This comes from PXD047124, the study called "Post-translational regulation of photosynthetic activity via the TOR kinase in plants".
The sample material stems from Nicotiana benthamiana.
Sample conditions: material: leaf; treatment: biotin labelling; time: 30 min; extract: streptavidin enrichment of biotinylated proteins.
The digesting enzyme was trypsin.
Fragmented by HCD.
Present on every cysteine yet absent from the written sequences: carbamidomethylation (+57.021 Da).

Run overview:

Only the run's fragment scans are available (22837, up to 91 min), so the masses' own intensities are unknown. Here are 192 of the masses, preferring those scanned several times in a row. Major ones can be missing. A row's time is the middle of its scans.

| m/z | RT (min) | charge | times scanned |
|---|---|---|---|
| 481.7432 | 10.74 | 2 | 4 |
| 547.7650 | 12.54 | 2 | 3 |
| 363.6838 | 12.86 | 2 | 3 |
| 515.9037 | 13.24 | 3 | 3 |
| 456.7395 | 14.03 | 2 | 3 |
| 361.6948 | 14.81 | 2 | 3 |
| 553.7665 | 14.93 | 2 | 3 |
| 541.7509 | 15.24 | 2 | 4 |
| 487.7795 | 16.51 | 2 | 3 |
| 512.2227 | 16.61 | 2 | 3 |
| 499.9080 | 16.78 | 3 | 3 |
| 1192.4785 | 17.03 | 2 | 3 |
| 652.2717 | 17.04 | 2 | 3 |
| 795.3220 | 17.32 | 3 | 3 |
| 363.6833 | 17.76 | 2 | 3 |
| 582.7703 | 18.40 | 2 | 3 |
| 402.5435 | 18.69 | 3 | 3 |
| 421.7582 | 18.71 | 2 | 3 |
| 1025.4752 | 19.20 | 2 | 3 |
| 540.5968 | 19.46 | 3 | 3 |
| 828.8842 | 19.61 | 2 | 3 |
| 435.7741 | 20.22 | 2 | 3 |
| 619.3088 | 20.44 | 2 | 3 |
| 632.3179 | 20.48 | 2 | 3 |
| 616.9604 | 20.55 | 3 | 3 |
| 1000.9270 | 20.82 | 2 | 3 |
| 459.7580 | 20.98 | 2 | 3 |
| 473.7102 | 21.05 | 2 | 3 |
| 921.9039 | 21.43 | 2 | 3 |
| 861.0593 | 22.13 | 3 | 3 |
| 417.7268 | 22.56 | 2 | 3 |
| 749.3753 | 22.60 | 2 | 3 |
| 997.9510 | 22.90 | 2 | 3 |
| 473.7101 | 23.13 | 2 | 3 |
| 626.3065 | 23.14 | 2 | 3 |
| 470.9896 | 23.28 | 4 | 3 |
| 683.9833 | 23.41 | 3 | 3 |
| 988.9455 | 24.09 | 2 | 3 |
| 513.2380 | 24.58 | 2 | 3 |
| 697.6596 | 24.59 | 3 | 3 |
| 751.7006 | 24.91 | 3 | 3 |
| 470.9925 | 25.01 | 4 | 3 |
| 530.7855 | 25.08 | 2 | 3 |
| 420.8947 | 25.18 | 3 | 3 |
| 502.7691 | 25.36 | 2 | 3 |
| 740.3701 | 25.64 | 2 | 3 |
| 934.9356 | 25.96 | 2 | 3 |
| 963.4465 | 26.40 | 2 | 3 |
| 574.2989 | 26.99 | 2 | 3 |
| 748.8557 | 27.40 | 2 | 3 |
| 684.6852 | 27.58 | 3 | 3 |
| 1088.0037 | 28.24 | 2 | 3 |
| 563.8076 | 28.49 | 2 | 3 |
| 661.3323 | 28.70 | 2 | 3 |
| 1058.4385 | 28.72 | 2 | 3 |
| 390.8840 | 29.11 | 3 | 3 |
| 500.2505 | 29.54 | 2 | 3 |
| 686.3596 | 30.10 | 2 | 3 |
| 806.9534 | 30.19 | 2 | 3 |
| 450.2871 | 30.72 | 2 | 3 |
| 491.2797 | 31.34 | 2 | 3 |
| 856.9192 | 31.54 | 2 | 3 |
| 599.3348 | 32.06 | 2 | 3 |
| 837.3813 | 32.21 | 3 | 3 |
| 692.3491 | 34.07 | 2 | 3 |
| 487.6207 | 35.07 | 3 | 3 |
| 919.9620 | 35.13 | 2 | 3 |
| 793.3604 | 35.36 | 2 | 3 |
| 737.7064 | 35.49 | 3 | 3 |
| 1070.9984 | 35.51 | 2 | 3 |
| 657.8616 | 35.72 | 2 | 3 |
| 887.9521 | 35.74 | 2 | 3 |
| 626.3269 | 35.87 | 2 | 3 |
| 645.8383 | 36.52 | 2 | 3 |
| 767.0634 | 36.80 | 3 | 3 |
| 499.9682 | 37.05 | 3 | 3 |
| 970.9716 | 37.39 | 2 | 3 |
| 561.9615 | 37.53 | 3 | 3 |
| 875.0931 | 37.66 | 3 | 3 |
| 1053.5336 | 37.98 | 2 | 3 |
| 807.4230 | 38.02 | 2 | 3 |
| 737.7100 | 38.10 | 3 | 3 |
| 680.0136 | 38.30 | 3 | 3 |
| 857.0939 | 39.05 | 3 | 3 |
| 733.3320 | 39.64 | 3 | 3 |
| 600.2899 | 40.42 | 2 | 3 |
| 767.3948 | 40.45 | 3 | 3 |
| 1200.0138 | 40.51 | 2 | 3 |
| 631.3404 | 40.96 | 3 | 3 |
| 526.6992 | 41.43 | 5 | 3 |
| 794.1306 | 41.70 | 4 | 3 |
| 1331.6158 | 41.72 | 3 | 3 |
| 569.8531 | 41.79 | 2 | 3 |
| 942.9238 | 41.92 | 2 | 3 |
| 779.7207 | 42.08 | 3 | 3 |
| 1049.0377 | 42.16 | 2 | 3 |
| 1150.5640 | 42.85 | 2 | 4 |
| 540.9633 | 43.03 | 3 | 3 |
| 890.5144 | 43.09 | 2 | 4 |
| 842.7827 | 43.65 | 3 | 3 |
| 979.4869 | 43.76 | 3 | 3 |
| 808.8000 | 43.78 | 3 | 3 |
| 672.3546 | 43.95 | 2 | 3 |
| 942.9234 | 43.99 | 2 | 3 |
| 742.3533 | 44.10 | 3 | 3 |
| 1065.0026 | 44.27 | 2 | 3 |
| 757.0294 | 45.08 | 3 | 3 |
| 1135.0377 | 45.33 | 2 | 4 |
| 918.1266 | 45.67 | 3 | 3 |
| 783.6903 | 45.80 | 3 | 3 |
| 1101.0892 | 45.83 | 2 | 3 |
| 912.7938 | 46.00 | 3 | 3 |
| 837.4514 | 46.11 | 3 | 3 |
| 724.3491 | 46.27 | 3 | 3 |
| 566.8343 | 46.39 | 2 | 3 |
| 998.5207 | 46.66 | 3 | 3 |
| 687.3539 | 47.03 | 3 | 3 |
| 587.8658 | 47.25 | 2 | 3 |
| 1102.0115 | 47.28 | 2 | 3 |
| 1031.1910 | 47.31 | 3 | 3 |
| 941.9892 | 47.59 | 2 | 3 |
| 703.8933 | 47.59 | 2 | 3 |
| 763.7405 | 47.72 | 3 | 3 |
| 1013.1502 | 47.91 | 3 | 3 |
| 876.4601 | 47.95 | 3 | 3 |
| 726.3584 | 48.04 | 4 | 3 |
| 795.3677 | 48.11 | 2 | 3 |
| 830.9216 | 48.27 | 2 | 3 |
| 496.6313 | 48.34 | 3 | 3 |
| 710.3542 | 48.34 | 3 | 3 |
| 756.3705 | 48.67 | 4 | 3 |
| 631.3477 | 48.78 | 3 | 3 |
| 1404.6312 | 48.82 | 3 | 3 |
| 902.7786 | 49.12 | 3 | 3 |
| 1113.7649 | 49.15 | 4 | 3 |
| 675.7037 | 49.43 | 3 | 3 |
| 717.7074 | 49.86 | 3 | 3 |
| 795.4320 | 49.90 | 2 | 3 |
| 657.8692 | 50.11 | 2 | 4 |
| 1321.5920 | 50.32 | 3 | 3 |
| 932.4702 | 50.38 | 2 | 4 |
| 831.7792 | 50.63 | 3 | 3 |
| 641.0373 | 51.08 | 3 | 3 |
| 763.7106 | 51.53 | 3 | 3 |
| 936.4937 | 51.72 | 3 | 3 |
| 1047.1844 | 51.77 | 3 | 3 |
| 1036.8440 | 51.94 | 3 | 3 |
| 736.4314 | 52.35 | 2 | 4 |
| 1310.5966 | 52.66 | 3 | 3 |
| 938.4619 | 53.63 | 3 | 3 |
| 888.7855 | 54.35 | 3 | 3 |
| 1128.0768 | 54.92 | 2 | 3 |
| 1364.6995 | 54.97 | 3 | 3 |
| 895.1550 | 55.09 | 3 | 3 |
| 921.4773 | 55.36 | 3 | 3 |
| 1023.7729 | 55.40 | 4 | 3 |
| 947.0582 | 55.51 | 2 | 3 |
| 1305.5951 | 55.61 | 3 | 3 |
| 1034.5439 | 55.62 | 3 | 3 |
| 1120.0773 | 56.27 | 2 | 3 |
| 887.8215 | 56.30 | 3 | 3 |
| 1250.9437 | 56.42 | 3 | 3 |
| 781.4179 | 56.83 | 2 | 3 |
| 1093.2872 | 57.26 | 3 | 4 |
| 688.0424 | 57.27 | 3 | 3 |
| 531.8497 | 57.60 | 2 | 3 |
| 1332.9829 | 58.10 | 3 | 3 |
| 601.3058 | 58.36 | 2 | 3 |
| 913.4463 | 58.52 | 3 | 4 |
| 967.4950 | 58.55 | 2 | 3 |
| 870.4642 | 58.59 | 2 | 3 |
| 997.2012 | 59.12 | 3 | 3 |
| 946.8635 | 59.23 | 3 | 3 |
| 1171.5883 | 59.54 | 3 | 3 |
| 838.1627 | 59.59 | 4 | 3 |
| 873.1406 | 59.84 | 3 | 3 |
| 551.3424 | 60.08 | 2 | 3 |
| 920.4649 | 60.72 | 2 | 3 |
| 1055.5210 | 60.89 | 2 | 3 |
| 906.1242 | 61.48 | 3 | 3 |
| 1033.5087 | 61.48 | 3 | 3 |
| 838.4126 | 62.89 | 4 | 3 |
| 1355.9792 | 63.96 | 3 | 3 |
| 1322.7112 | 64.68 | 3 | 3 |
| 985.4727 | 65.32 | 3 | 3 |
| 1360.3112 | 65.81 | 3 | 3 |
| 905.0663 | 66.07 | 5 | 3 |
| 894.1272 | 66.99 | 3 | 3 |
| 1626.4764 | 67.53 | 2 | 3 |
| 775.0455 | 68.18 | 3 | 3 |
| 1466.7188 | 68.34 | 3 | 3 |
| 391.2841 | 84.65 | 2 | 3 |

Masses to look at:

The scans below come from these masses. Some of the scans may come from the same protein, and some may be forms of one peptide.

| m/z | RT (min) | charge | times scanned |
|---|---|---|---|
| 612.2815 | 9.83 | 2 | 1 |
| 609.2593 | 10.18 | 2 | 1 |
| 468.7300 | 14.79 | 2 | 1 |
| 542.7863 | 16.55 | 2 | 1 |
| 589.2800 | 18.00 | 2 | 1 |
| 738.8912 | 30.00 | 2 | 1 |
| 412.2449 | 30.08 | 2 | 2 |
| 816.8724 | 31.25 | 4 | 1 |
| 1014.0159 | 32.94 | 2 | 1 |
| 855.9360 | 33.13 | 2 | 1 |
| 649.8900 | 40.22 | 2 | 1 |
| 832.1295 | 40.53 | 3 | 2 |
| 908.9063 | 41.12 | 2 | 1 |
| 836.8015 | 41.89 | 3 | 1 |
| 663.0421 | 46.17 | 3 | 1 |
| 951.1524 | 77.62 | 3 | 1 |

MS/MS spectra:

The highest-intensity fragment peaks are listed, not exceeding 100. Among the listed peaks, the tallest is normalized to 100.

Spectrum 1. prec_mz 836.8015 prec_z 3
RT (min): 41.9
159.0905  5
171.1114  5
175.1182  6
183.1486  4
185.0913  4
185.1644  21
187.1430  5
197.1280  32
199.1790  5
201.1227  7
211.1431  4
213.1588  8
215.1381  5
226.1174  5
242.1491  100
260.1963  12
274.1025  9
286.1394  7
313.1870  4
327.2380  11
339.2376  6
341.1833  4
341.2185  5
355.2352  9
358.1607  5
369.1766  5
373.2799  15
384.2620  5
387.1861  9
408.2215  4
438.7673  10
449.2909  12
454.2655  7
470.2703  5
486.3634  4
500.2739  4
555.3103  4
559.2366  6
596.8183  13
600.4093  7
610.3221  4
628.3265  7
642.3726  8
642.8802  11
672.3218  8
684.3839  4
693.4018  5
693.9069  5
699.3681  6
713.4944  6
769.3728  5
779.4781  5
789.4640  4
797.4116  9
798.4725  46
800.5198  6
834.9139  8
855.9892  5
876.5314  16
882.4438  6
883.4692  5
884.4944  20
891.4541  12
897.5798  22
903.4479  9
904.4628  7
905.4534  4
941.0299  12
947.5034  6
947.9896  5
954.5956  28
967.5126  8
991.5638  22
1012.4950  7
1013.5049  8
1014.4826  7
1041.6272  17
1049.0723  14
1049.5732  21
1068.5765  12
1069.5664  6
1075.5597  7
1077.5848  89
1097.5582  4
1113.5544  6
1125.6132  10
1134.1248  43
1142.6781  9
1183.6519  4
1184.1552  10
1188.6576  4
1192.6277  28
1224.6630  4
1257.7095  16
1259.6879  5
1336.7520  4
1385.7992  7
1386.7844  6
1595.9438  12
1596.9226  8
Labelled peaks: y2 +IK = 260.1963 | y3 +L = 373.2799 | y3^2 = 187.1430 | y4 +I = 486.3634 | y5 +N = 600.4093 | y6 +L = 713.4944 | y7 +S = 800.5198 | y8 +P = 897.5798 | y8^2 = 449.2909 | y9 +G = 954.5956 | y10 +S = 1041.6272 | y11 +T = 1142.6781 | y12 +D = 1257.7095 | y13 +K = 1385.7992 | y13^2 = 693.4018 | y15 +PL = 1595.9438 | y15^2 = 798.4725 | y16^2 +D = 855.9892 | y17^2 +G = 884.4944 | y18^2 +I = 941.0299 | y19^2 +T = 991.5638 | y20^2 +D = 1049.0723 | y21^2 +G = 1077.5848 | y22^2 +I = 1134.1248 | y23^2 +V = 1183.6519 | b3 +AAV = 242.1491 | b4 +I = 355.2352 | b7 +GDT = 628.3265 | b22^2 = 1068.5765 | y15-H2O^2 = 789.4640 | y22-NH3^2 = 1125.6132 | b7-H2O = 610.3221 | b17-H2O^2 = 797.4116 | a4 = 327.2380 | int. AV = 171.1114 | int. PL-CO = 183.1486 | int. PS = 185.0913 | int. VI-CO = 185.1644 | int. TI-H2O = 197.1280 | int. SL = 201.1227 | int. PL = 211.1431 | int. VI = 213.1588 | int. TI = 215.1381 | int. GDT = 274.1025 | int. IGD = 286.1394 | int. PLK = 339.2376 | int. LNI = 341.2185 | int. IGDT = 387.1861 | int. DPLK = 454.2655 | int. PLKDT = 555.3103 | y13^2 M+1 = 693.9069 | y20^2 M+1 = 1049.5732 | y23^2 M+1 = 1184.1552
Best hit: AAVIGDTIGDPLKDTSGPSLNILIK
Confidence in the match: 99%

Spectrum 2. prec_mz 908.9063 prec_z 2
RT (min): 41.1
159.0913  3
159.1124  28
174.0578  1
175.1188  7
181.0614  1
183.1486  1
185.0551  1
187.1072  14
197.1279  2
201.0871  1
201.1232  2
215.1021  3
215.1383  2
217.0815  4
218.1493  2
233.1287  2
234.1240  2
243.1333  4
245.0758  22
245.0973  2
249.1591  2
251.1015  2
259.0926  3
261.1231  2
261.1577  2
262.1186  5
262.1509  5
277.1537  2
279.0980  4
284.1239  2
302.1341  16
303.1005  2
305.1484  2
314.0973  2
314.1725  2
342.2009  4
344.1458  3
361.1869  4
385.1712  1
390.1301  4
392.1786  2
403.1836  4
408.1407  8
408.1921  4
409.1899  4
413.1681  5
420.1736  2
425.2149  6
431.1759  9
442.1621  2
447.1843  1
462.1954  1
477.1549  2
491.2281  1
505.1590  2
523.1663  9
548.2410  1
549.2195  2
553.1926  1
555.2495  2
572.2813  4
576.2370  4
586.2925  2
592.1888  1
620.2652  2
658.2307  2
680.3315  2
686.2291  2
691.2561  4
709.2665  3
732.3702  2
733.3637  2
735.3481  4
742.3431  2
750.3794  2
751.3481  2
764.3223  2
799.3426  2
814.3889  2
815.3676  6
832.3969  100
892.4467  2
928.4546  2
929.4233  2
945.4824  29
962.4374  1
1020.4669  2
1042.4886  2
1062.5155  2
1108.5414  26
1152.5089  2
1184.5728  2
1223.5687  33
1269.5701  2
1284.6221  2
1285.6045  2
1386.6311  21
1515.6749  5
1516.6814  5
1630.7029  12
Labelled peaks: y1 +R = 175.1188 | y2 +S = 262.1509 | y3 +Y = 425.2149 | y4 +F = 572.2813 | y5 +Y = 735.3481 | y6 +P = 832.3969 | y7 +L = 945.4824 | y8 +Y = 1108.5414 | y9 +D = 1223.5687 | y10 +Y = 1386.6311 | b2 +SI = 201.1232 | b4 +DD = 431.1759 | b6 +YD = 709.2665 | y3-NH3 = 408.1921 | y4-NH3 = 555.2495 | y6-H2O = 814.3889 | y6-NH3 = 815.3676 | y7-NH3 = 928.4546 | b4-H2O = 413.1681 | b6-H2O = 691.2561 | a4 = 403.1836 | int. PY-CO = 233.1287 | int. YL-CO = 249.1591 | int. YS = 251.1015 | int. PY = 261.1231 | int. YL = 277.1537 | int. DY = 279.0980 | int. IDD = 344.1458 | int. DYL = 392.1786 | int. YDY = 442.1621
Best hit: SIDDYDYLPYFYSR
Confidence in the match: 75%

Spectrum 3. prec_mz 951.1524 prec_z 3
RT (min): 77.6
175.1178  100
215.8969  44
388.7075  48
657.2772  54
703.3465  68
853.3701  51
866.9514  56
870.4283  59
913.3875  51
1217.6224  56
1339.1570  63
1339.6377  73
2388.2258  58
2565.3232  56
Labelled peaks: -
Best hit: unidentified

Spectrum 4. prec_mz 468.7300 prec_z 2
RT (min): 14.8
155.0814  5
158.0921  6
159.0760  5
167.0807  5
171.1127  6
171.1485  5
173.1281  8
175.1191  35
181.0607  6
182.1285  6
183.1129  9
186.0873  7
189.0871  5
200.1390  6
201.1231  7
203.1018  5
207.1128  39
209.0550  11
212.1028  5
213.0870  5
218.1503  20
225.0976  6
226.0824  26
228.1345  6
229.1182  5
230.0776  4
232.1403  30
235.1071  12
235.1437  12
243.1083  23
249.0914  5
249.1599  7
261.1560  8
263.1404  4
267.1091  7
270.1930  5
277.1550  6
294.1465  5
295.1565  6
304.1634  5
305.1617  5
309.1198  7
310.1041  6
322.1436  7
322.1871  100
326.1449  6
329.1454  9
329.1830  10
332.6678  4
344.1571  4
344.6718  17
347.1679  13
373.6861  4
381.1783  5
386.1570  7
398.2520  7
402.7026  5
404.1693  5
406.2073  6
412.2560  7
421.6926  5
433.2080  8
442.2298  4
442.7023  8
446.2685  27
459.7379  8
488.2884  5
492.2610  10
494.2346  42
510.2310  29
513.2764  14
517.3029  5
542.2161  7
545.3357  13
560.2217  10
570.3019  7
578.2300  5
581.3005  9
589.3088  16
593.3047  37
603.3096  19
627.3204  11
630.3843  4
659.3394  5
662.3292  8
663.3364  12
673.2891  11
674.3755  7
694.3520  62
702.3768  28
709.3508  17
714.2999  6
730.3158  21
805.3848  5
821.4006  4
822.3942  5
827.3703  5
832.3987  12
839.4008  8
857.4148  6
Labelled peaks: y1 +R = 175.1191 | y2 +F = 322.1871 | y4 +GD = 494.2346 | y5 +V = 593.3047 | y6 +T = 694.3520 | b2 +NQ = 243.1083 | b3 +T = 344.1571 | y1-NH3 = 158.0921 | y2-NH3 = 305.1617 | y7-NH3 = 805.3848 | y7-H2O^2 = 402.7026 | b2-H2O = 225.0976 | b2-NH3 = 226.0824 | b3-H2O = 326.1449 | int. QTV = 329.1830
Best hit: NQTVGDFR
Confidence in the match: 99%
Likely also present: RIQDGGTEVVEAK, 3+, precursor 467.92. Ions: y2 = 218.1503 | b2 = 270.1930 | b3 = 398.2520 | b4 = 513.2764 | b5 = 570.3019 | b6 = 627.3204 | y6 = 674.3755 | b8 = 857.4148

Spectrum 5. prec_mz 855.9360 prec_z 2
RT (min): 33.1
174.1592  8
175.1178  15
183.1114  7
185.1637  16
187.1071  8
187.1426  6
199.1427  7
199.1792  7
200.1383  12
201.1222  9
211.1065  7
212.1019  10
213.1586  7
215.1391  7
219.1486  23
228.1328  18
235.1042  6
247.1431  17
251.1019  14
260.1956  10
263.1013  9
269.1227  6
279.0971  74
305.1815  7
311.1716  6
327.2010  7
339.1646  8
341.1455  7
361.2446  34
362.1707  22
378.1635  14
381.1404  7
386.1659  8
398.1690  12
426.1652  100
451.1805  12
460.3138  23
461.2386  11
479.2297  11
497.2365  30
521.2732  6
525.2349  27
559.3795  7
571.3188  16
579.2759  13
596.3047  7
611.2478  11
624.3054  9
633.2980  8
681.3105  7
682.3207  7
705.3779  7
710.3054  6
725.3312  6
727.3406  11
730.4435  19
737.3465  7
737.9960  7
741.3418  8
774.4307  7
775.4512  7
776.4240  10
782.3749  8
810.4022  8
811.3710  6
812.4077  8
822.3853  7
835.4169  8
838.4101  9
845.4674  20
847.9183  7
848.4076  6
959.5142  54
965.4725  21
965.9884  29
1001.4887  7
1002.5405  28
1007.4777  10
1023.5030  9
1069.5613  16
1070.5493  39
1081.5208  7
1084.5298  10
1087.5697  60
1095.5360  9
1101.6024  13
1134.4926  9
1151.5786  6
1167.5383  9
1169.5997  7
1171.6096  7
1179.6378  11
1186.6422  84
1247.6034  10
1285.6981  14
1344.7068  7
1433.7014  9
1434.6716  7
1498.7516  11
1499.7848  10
Labelled peaks: y2 +LK = 260.1956 | y3 +T = 361.2446 | y4 +V = 460.3138 | y5 +V = 559.3795 | y7 +GN = 730.4435 | y8 +D = 845.4674 | y9 +N = 959.5142 | y10 +Q = 1087.5697 | y11 +V = 1186.6422 | y12 +V = 1285.6981 | b2 +YD = 279.0971 | b3 +F = 426.1652 | b4 +V = 525.2349 | b5 +V = 624.3054 | y10-H2O = 1069.5613 | y10-NH3 = 1070.5493 | y11-NH3 = 1169.5997 | b10-H2O = 1134.4926 | a2 = 251.1019 | a3 = 398.1690 | a4 = 497.2365 | a5 = 596.3047 | int. VT-H2O = 183.1114 | int. TL-CO = 187.1426 | int. VV = 199.1427 | int. VQ-CO = 200.1383 | int. VT = 201.1222 | int. TL = 215.1391 | int. FV-CO = 219.1486 | int. VQ = 228.1328 | int. FV = 247.1431 | int. DF = 263.1013 | int. VVQ = 327.2010 | int. DFV = 362.1707 | int. DGNV = 386.1659 | int. DFVV = 461.2386
Best hit: YDFVVQNDGNVVTLK
Confidence in the match: 99%
Likely also present: VIGPNEVEVIQLDGTK, 2+, precursor 855.97. Ions: b2 = 213.1586 | y3 = 305.1815 | y7 = 774.4307 | y9 = 1002.5405 | y12 = 1344.7068

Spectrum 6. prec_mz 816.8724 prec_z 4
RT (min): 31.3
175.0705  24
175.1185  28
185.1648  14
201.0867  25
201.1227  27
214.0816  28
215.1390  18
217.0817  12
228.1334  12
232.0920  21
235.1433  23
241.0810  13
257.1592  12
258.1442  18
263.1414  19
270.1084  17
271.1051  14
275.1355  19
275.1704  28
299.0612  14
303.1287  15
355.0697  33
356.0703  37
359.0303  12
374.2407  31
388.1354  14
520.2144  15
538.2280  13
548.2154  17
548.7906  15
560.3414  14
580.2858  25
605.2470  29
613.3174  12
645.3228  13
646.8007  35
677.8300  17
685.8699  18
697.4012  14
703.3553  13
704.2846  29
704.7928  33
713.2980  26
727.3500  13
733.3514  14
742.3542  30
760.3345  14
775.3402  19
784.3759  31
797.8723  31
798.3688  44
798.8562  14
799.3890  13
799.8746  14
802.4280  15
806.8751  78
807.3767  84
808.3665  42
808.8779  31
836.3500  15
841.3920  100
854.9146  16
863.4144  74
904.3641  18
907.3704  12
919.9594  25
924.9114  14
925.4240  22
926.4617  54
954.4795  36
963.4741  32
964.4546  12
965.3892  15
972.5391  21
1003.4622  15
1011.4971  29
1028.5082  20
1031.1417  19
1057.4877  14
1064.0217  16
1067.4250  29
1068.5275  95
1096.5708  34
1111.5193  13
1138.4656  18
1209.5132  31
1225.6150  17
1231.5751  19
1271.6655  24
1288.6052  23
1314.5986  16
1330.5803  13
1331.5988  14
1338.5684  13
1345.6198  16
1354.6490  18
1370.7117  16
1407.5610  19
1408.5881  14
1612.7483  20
Labelled peaks: y2 +QK = 275.1704 | y3 +V = 374.2407 | y5 +SV = 560.3414 | y6 +H = 697.4012 | y8 +ND = 926.4617 | y10 +GI = 1096.5708 | y10^2 = 548.7906 | y11 +E = 1225.6150 | y11^2 = 613.3174 | y12 +E = 1354.6490 | y12^2 = 677.8300 | y13^2 +E = 742.3542 | y14 +E = 1612.7483 | y14^2 = 806.8751 | y15^2 +I = 863.4144 | y16^2 +L = 919.9594 | y17^2 +S = 963.4741 | b2 +SS = 175.0705 | b3 +G = 232.0920 | b4 +A = 303.1287 | b10 = 904.3641 | b11 +Y = 1067.4250 | b12 +A = 1138.4656 | b13 +A = 1209.5132 | b13^2 = 605.2470 | b15^2 +ES = 713.2980 | y2-H2O = 257.1592 | y2-NH3 = 258.1442 | y13-H2O^2 = 733.3514 | y14-H2O^2 = 797.8723 | y14-NH3^2 = 798.3688 | y15-NH3^2 = 854.9146 | y17-H2O^2 = 954.4795 | b3-H2O = 214.0816 | b15-H2O = 1407.5610 | b15-H2O^2 = 704.2846 | a4 = 275.1355 | int. AE = 201.0867 | int. SL = 201.1227 | int. ES = 217.0817 | int. IN = 228.1334 | int. EEE = 388.1354 | b15-H2O^2 M+1 = 704.7928 | y14^2 M+1 = 807.3767
Best hit: SSGAADDKN(deam)GYAAESLIEEEEGINDHSVVQK picked at isotope +1
Confidence in the match: 90%

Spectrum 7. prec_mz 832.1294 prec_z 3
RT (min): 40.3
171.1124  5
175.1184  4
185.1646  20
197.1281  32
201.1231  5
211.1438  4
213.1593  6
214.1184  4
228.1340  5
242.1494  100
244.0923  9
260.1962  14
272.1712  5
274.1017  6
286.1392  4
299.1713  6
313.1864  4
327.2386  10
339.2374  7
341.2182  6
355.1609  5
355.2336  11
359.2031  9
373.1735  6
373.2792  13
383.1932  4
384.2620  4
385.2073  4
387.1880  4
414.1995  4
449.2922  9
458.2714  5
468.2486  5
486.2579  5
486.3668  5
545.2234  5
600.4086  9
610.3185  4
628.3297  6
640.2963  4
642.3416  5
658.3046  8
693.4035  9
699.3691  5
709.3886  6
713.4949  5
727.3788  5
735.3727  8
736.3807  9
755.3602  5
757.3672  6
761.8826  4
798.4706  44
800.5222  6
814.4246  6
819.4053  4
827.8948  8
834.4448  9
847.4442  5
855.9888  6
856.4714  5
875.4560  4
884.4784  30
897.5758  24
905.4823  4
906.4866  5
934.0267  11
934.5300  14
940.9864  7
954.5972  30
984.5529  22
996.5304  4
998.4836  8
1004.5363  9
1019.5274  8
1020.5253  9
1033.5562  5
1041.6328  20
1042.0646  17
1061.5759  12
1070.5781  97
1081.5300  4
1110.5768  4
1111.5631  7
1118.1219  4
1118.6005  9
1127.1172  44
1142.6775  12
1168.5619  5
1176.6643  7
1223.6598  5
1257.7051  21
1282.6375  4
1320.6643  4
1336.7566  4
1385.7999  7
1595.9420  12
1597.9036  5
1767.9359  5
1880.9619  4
Labelled peaks: y2 +IK = 260.1962 | y3 +L = 373.2792 | y4 +I = 486.3668 | y5 +N = 600.4086 | y6 +L = 713.4949 | y7 +S = 800.5222 | y8 +P = 897.5758 | y8^2 = 449.2922 | y9 +G = 954.5972 | y10 +S = 1041.6328 | y11 +T = 1142.6775 | y12 +D = 1257.7051 | y13 +K = 1385.7999 | y13^2 = 693.4035 | y15 +PL = 1595.9420 | y15^2 = 798.4706 | y16^2 +D = 855.9888 | y18^2 +VG = 934.0267 | y19^2 +T = 984.5529 | y20^2 +D = 1042.0646 | y21^2 +G = 1070.5781 | y22^2 +I = 1127.1172 | y23^2 +V = 1176.6643 | b3 +AAV = 242.1494 | b4 +I = 355.2336 | b7 +GDT = 628.3297 | b15^2 = 727.3788 | y20-NH3^2 = 1033.5562 | y22-H2O^2 = 1118.1219 | y22-NH3^2 = 1118.6005 | b7-H2O = 610.3185 | b8-H2O = 709.3886 | b16-H2O^2 = 761.8826 | a4 = 327.2386 | int. AV = 171.1124 | int. VI-CO = 185.1646 | int. TV = 201.1231 | int. PL = 211.1438 | int. VI = 213.1593 | int. LN = 228.1340 | int. GDT = 274.1017 | int. IGD = 286.1392 | int. PLK = 339.2374 | int. LNI = 341.2182 | int. GDTV = 373.1735 | int. GDPL = 383.1932 | int. VIGD = 385.2073 | int. IGDT = 387.1880 | int. PLKDTS = 642.3416 | y18^2 M+1 = 934.5300
Best hit: AAVIGDTVGDPLKDTSGPSLNILIK
Confidence in the match: 99%

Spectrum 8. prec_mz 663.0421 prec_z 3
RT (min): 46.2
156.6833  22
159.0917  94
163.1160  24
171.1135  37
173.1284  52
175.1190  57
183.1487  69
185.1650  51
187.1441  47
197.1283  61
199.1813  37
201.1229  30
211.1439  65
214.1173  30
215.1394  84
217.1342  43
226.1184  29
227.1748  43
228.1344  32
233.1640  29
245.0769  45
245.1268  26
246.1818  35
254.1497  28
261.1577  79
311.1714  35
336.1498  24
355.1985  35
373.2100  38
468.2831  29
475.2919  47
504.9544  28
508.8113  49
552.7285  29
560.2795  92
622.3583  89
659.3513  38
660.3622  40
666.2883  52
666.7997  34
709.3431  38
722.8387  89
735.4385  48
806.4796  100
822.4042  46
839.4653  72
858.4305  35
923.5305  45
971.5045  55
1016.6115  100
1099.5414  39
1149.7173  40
Labelled peaks: y2 +NK = 261.1577 | y4 +TI = 475.2919 | y5 +F = 622.3583 | y6 +I = 735.4385 | y7 +A = 806.4796 | y9 +PL = 1016.6115 | y9^2 = 508.8113 | b2 +IT = 215.1394 | b4 +GT = 373.2100 | b9 = 971.5045 | b2-H2O = 197.1283 | b3-H2O = 254.1497 | b4-H2O = 355.1985 | b5-H2O = 468.2831 | a2 = 187.1441
Best hit: ITGTLIDEQPLAIFTINK
Confidence in the match: 90%

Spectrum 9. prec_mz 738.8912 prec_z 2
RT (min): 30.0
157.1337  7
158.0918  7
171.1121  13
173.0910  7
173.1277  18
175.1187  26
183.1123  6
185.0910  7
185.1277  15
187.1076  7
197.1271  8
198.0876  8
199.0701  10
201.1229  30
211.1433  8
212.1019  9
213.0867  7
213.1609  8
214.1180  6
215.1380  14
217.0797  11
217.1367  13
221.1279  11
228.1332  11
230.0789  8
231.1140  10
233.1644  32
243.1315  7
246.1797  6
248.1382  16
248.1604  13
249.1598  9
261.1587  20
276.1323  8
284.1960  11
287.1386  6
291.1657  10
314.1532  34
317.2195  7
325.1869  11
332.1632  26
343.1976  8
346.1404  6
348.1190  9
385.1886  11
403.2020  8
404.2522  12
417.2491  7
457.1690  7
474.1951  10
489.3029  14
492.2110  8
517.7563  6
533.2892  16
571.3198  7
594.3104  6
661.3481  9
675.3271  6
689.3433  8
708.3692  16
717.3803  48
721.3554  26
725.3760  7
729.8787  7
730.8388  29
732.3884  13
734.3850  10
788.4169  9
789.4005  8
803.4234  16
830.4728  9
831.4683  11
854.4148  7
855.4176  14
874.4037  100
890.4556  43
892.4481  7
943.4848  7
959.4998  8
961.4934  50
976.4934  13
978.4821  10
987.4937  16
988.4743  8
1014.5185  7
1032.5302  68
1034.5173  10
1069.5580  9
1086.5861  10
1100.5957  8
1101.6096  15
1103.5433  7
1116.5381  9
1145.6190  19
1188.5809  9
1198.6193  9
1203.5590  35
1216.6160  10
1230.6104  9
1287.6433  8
Labelled peaks: y3 +GSK = 291.1657 | y4 +L = 404.2522 | y5 +E = 533.2892 | y6 +Q = 661.3481 | y7 +A = 732.3884 | y8 +A = 803.4234 | y9 +S = 890.4556 | y10 +A = 961.4934 | y11 +A = 1032.5302 | y12 +I = 1145.6190 | b2 +LS = 201.1229 | b3 +M = 332.1632 | y10-H2O = 943.4848 | y11-H2O = 1014.5185 | b2-H2O = 183.1123 | b3-H2O = 314.1532 | a2 = 173.1277 | parent-H2O^2 = 729.8787 | int. IAAS = 343.1976 | int. SMIA = 403.2020
Best hit: LSMIAASAAQELGSK
Confidence in the match: 99%

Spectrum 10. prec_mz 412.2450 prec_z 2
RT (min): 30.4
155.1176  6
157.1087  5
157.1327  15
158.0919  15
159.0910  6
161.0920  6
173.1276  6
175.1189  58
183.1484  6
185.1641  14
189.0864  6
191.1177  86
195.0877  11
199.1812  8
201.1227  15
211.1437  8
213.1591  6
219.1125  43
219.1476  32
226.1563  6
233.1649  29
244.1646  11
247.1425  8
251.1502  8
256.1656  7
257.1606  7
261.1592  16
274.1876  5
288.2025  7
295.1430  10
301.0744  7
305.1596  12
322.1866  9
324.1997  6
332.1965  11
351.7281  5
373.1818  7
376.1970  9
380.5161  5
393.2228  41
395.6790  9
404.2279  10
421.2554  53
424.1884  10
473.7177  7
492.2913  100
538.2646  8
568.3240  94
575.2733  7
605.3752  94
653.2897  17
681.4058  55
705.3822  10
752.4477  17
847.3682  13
Labelled peaks: y1 +R = 175.1189 | y2 +F = 322.1866 | y3 +A = 393.2228 | y4 +V = 492.2913 | y5 +I = 605.3752 | y6 +F = 752.4477 | b2 +AF = 219.1125 | b3 +I = 332.1965 | y1-H2O = 157.1087 | y1-NH3 = 158.0919 | y2-NH3 = 305.1596 | y3-NH3 = 376.1970 | a2 = 191.1177 | int. IV-CO = 185.1641 | int. IV = 213.1591 | int. FI-CO = 233.1649 | int. FI = 261.1592
Best hit: AFIVAFR
Confidence in the match: 99%

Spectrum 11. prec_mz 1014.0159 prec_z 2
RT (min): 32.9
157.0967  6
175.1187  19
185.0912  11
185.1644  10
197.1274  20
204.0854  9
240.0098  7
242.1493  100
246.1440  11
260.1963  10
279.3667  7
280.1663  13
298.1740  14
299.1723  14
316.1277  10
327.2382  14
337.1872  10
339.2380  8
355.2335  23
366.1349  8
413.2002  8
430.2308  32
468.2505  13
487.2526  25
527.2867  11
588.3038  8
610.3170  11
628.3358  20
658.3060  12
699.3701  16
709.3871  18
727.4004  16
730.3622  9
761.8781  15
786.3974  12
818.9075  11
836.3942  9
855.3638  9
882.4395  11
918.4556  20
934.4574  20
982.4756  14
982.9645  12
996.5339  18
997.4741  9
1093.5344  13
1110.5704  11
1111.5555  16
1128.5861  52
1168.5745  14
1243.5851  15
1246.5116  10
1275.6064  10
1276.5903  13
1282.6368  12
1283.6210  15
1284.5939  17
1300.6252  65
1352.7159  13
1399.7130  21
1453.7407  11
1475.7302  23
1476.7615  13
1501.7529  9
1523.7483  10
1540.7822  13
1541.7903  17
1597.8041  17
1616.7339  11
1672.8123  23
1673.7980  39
Compared with scan 7, this peptide measures about 467.35 Da lighter. Recurring here: that scan's b3, b4 and b7. Moved by the same mass: that scan's y6 to 246.1440 (y2 here), y8 to 430.2308 (y4 here), y9 to 487.2526 (y5 here), y13 to 918.4556 (y9 here), y15 to 1128.5861 (y11 here).
Labelled peaks: y2 +LN = 246.1440 | y4 +PS = 430.2308 | y5 +G = 487.2526 | y9 = 918.4556 | y11 +PL = 1128.5861 | y13 +GD = 1300.6252 | y14 +V = 1399.7130 | y17 +GDT = 1672.8123 | b3 +AAV = 242.1493 | b4 +I = 355.2335 | b6 +GD = 527.2867 | b7 +T = 628.3358 | b8 +V = 727.4004 | b14 = 1352.7159 | b15 +T = 1453.7407 | b16 +S = 1540.7822 | b17 +G = 1597.8041 | y4-NH3 = 413.2002 | y7-NH3 = 658.3060 | y11-H2O = 1110.5704 | y11-NH3 = 1111.5555 | y13-H2O = 1282.6368 | y13-NH3 = 1283.6210 | y19-NH3^2 = 934.4574 | b7-H2O = 610.3170 | b8-H2O = 709.3871 | b16-NH3 = 1523.7483 | b16-H2O^2 = 761.8781 | b19-H2O^2 = 882.4395 | a4 = 327.2382 | int. VG = 157.0967 | int. PS = 185.0912 | int. PLK = 339.2380 | b16 M+1 = 1541.7903
Best hit: AAVIGDTVGDPLKDTSGPSLN
Confidence in the match: 99%

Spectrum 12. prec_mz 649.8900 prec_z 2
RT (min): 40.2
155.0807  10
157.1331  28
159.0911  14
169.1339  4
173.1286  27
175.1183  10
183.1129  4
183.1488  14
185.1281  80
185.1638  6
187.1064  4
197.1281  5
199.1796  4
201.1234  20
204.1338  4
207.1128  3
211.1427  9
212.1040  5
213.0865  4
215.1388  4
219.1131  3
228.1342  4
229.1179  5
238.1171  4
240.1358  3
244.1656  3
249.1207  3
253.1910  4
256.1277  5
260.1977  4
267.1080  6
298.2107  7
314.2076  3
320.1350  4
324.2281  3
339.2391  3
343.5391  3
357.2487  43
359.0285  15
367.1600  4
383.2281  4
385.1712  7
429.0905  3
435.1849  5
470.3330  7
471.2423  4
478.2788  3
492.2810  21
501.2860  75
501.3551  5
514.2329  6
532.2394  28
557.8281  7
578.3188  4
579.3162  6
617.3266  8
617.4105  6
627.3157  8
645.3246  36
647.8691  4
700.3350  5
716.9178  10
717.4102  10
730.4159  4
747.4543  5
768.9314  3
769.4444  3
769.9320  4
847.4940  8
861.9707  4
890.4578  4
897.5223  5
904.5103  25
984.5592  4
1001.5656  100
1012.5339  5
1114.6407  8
Labelled peaks: y2 +LK = 260.1977 | y3 +P = 357.2487 | y4 +I = 470.3330 | y7 +TEF = 847.4940 | y8 +G = 904.5103 | y9 +P = 1001.5656 | y9^2 = 501.2860 | y10 +L = 1114.6407 | y10^2 = 557.8281 | b2 +LA = 185.1281 | b3 +L = 298.2107 | y3-H2O = 339.2391 | y9-H2O^2 = 492.2810 | a2 = 157.1331 | int. PG = 155.0807 | int. LP-CO = 183.1488 | int. LP = 211.1427 | int. PGT-H2O = 238.1171 | int. PGT = 256.1277 | int. IPL = 324.2281 | int. PGTE = 385.1712 | int. GTEF = 435.1849 | int. PGTEF = 532.2394 | int. PGTEFI = 645.3246
Best hit: LALPGTEFIPLK
Confidence in the match: 99%

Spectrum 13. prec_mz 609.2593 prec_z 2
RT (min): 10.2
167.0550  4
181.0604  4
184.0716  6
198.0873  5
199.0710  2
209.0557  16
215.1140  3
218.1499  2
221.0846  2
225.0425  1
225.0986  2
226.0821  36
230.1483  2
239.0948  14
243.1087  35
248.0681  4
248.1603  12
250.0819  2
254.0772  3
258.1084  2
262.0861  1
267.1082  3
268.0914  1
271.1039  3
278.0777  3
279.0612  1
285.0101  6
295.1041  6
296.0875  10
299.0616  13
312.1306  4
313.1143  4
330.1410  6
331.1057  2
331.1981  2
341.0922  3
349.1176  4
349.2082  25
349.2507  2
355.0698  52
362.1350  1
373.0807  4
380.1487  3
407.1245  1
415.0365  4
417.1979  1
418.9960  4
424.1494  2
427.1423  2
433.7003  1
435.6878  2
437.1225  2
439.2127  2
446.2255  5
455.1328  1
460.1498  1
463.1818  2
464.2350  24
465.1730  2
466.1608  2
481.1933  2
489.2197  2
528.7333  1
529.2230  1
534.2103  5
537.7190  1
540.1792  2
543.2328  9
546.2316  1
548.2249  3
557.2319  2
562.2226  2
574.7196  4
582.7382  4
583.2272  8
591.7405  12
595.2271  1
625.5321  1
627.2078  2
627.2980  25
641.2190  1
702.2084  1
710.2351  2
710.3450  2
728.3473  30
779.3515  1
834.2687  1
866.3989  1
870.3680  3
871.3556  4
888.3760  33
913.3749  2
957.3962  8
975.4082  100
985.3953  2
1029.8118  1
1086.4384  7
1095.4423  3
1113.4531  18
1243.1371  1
Labelled peaks: y2 +TK = 248.1603 | y3 +T = 349.2082 | y4 +D = 464.2350 | y5 +Y = 627.2980 | y6 +T = 728.3473 | y7 +C = 888.3760 | y8 +S = 975.4082 | b2 +NQ = 243.1087 | b3 +S = 330.1410 | y2-H2O = 230.1483 | y3-H2O = 331.1981 | y4-H2O = 446.2255 | y7-H2O = 870.3680 | y7-NH3 = 871.3556 | y7-H2O^2 = 435.6878 | y8-H2O = 957.3962 | y9-NH3 = 1086.4384 | y9-H2O^2 = 543.2328 | b2-H2O = 225.0986 | b2-NH3 = 226.0821 | b3-H2O = 312.1306 | b3-NH3 = 313.1143 | a2 = 215.1140 | int. SC = 248.0681 | int. CT = 262.0861 | int. SCT-H2O = 331.1057 | int. SCT = 349.1176 | int. TYDT = 481.1933 | int. CTYD = 540.1792
Best hit: NQSCTYDTTK
Confidence in the match: 99%

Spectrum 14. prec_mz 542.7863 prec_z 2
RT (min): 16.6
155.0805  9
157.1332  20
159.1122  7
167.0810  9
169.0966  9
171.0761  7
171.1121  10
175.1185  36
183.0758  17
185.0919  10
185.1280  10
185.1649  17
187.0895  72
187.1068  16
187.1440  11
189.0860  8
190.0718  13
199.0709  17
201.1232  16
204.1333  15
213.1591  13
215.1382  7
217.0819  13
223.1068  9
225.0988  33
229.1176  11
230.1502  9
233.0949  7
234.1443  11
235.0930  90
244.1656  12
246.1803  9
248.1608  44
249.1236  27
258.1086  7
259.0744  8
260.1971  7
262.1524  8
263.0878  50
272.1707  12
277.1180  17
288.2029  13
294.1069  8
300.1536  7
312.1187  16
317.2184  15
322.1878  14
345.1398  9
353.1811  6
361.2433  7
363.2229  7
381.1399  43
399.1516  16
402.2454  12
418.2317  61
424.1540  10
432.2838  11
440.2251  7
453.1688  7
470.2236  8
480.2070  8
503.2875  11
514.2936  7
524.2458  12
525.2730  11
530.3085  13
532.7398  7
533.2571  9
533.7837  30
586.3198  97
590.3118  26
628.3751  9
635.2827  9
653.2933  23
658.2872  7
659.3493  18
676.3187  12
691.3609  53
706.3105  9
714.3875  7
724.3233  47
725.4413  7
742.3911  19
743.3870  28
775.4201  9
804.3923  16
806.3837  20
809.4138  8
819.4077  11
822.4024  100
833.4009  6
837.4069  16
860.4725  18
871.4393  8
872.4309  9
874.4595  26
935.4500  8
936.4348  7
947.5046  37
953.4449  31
Labelled peaks: y2 +TK = 248.1608 | y3 +I = 361.2433 | y4 +A = 432.2838 | y8 = 860.4725 | y9 +S = 947.5046 | b2 +HS = 225.0988 | b6 = 653.2933 | b7 +A = 724.3233 | b8 +I = 837.4069 | y2-H2O = 230.1502 | y6-NH3^2 = 322.1878 | b6-H2O = 635.2827 | b7-H2O = 706.3105 | b8-H2O = 819.4077 | a8 = 809.4138 | parent-H2O^2 = 533.7837
Best hit: HSEALDAITK
Confidence in the match: 99%

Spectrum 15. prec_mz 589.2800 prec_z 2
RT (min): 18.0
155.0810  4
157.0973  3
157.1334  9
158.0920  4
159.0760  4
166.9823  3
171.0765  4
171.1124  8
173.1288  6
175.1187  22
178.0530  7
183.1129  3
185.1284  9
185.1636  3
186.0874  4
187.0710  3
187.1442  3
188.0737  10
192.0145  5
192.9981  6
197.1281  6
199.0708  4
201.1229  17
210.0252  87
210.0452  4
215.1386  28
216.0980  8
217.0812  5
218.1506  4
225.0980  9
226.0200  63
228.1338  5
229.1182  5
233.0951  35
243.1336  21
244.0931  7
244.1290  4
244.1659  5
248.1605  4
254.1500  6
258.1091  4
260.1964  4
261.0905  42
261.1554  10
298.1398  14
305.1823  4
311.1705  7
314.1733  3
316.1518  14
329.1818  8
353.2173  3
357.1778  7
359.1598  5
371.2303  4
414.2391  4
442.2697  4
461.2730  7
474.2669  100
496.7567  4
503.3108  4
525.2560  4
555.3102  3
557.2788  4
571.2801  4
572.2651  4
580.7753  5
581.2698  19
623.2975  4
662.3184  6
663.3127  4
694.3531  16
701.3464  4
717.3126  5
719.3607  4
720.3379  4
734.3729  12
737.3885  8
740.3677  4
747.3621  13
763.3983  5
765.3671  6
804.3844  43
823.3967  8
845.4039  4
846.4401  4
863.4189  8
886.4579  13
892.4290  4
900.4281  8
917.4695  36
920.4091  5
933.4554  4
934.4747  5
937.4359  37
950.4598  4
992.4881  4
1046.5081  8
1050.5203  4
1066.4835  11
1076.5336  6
Labelled peaks: y2 +NK = 261.1554 | y4 +SL = 461.2730 | y7 +GND = 747.3621 | y8 +G = 804.3844 | y9 +L = 917.4695 | y10 +E = 1046.5081 | b2 +ME = 261.0905 | y2-NH3 = 244.1290 | a2 = 233.0951 | int. LGG = 228.1338 | int. DSL-H2O = 298.1398 | int. DSL = 316.1518 | int. ELGG = 357.1778
Best hit: MELGGNDSLNK
Confidence in the match: 99%

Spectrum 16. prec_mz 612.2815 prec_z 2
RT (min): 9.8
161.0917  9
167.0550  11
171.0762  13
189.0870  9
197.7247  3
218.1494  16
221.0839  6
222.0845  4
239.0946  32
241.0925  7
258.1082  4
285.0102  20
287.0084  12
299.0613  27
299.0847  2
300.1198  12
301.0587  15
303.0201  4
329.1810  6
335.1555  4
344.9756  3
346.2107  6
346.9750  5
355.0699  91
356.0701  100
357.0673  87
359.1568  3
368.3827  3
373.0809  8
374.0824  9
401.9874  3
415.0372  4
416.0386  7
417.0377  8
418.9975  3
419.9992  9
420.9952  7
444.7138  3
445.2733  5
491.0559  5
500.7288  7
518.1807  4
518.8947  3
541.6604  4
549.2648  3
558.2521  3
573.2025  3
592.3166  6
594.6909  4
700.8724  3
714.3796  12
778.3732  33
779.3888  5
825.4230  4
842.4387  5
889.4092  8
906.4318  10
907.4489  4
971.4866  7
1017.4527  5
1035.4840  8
Labelled peaks: y2 +AK = 218.1494 | y3 +Q = 346.2107 | y4 +V = 445.2733 | y5 +M(ox) = 592.3166 | y7 +GE = 778.3732 | y8 +Q = 906.4318 | y9 +E = 1035.4840 | b2 +ST = 189.0870 | y3-NH3 = 329.1810 | y7-CH4SO = 714.3796 | y8-CH4SO = 842.4387 | y8-NH3 = 889.4092 | y8-H2O^2 = 444.7138 | y9-H2O = 1017.4527 | b2-H2O = 171.0762 | b3-H2O = 300.1198 | a2 = 161.0917 | int. TEQ = 359.1568
Best hit: STEQGEM(ox)VQAK
Confidence in the match: 99%

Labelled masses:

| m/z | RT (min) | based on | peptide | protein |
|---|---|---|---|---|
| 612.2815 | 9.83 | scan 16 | STEQGEM(ox)VQAK | phosphoenolpyruvate carboxylase (A0A1U7VK74) |
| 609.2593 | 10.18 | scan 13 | NQSCTYDTTK | NbPPA1.1 |
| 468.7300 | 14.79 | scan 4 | NQTVGDFR | Probable ADP-ribosylation factor GTPase-activating protein AGD6 (A0A1S4CG53) |
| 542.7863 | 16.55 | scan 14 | HSEALDAITK | phosphoenolpyruvate carboxylase (A0A1U7VK74) |
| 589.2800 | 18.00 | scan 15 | MELGGNDSLNK | Probable ADP-ribosylation factor GTPase-activating protein AGD6 (A0A1S4CG53) |
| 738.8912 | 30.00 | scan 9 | LSMIAASAAQELGSK | a variant or close relative of Probable ADP-ribosylation factor GTPase-activating protein AGD6 (A0A1S4CG53) |
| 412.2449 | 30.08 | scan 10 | AFIVAFR | NbPPA1.1 |
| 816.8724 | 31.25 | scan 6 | SSGAADDKN(deam)GYAAESLIEEEEGINDHSVVQK picked at isotope +1 | NbPPA1.1 |
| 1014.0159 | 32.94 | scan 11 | AAVIGDTVGDPLKDTSGPSLN | NbPPA1.1 |
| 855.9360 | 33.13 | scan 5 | YDFVVQNDGNVVTLK | Fasciclin-like arabinogalactan protein 1 (A0A1U7VN35) |
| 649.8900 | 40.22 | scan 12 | LALPGTEFIPLK | phosphoenolpyruvate carboxylase (A0A1U7VK74) |
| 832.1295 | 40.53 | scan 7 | AAVIGDTVGDPLKDTSGPSLNILIK | NbPPA1.1 |
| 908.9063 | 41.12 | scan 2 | SIDDYDYLPYFYSR (uncertain) | - |
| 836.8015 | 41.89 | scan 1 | AAVIGDTIGDPLKDTSGPSLNILIK | a variant or close relative of NbPPA1.1 |
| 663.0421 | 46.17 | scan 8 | ITGTLIDEQPLAIFTINK | Fasciclin-like arabinogalactan protein 1 (A0A1U7VN35) |
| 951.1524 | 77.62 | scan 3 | not assigned | - |

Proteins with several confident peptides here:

- Scans 1, 6, 7, 10, 11 and 13: 6 peptides of H(+)-exporting diphosphatase (NbPPA1.1, A0A238MN04, Nicotiana benthamiana) or of its close relatives.
- Scans 4, 9 and 15: 3 peptides of Probable ADP-ribosylation factor GTPase-activating protein AGD6 (LOC107818571, A0A1S4CG53, Nicotiana tabacum) or of its close relatives.
- Scans 5 and 8: 2 peptides of Fasciclin-like arabinogalactan protein 1 (LOC104218886, A0A1U7VN35, Nicotiana sylvestris). These scans cover residues 286-300 and 308-325 of its 416 residues.
- Scans 12, 14 and 16: 3 peptides of phosphoenolpyruvate carboxylase (LOC104214281, A0A1U7VK74, Nicotiana sylvestris). These scans cover residues 379-390, 553-562 and 776-786 of its 1045 residues.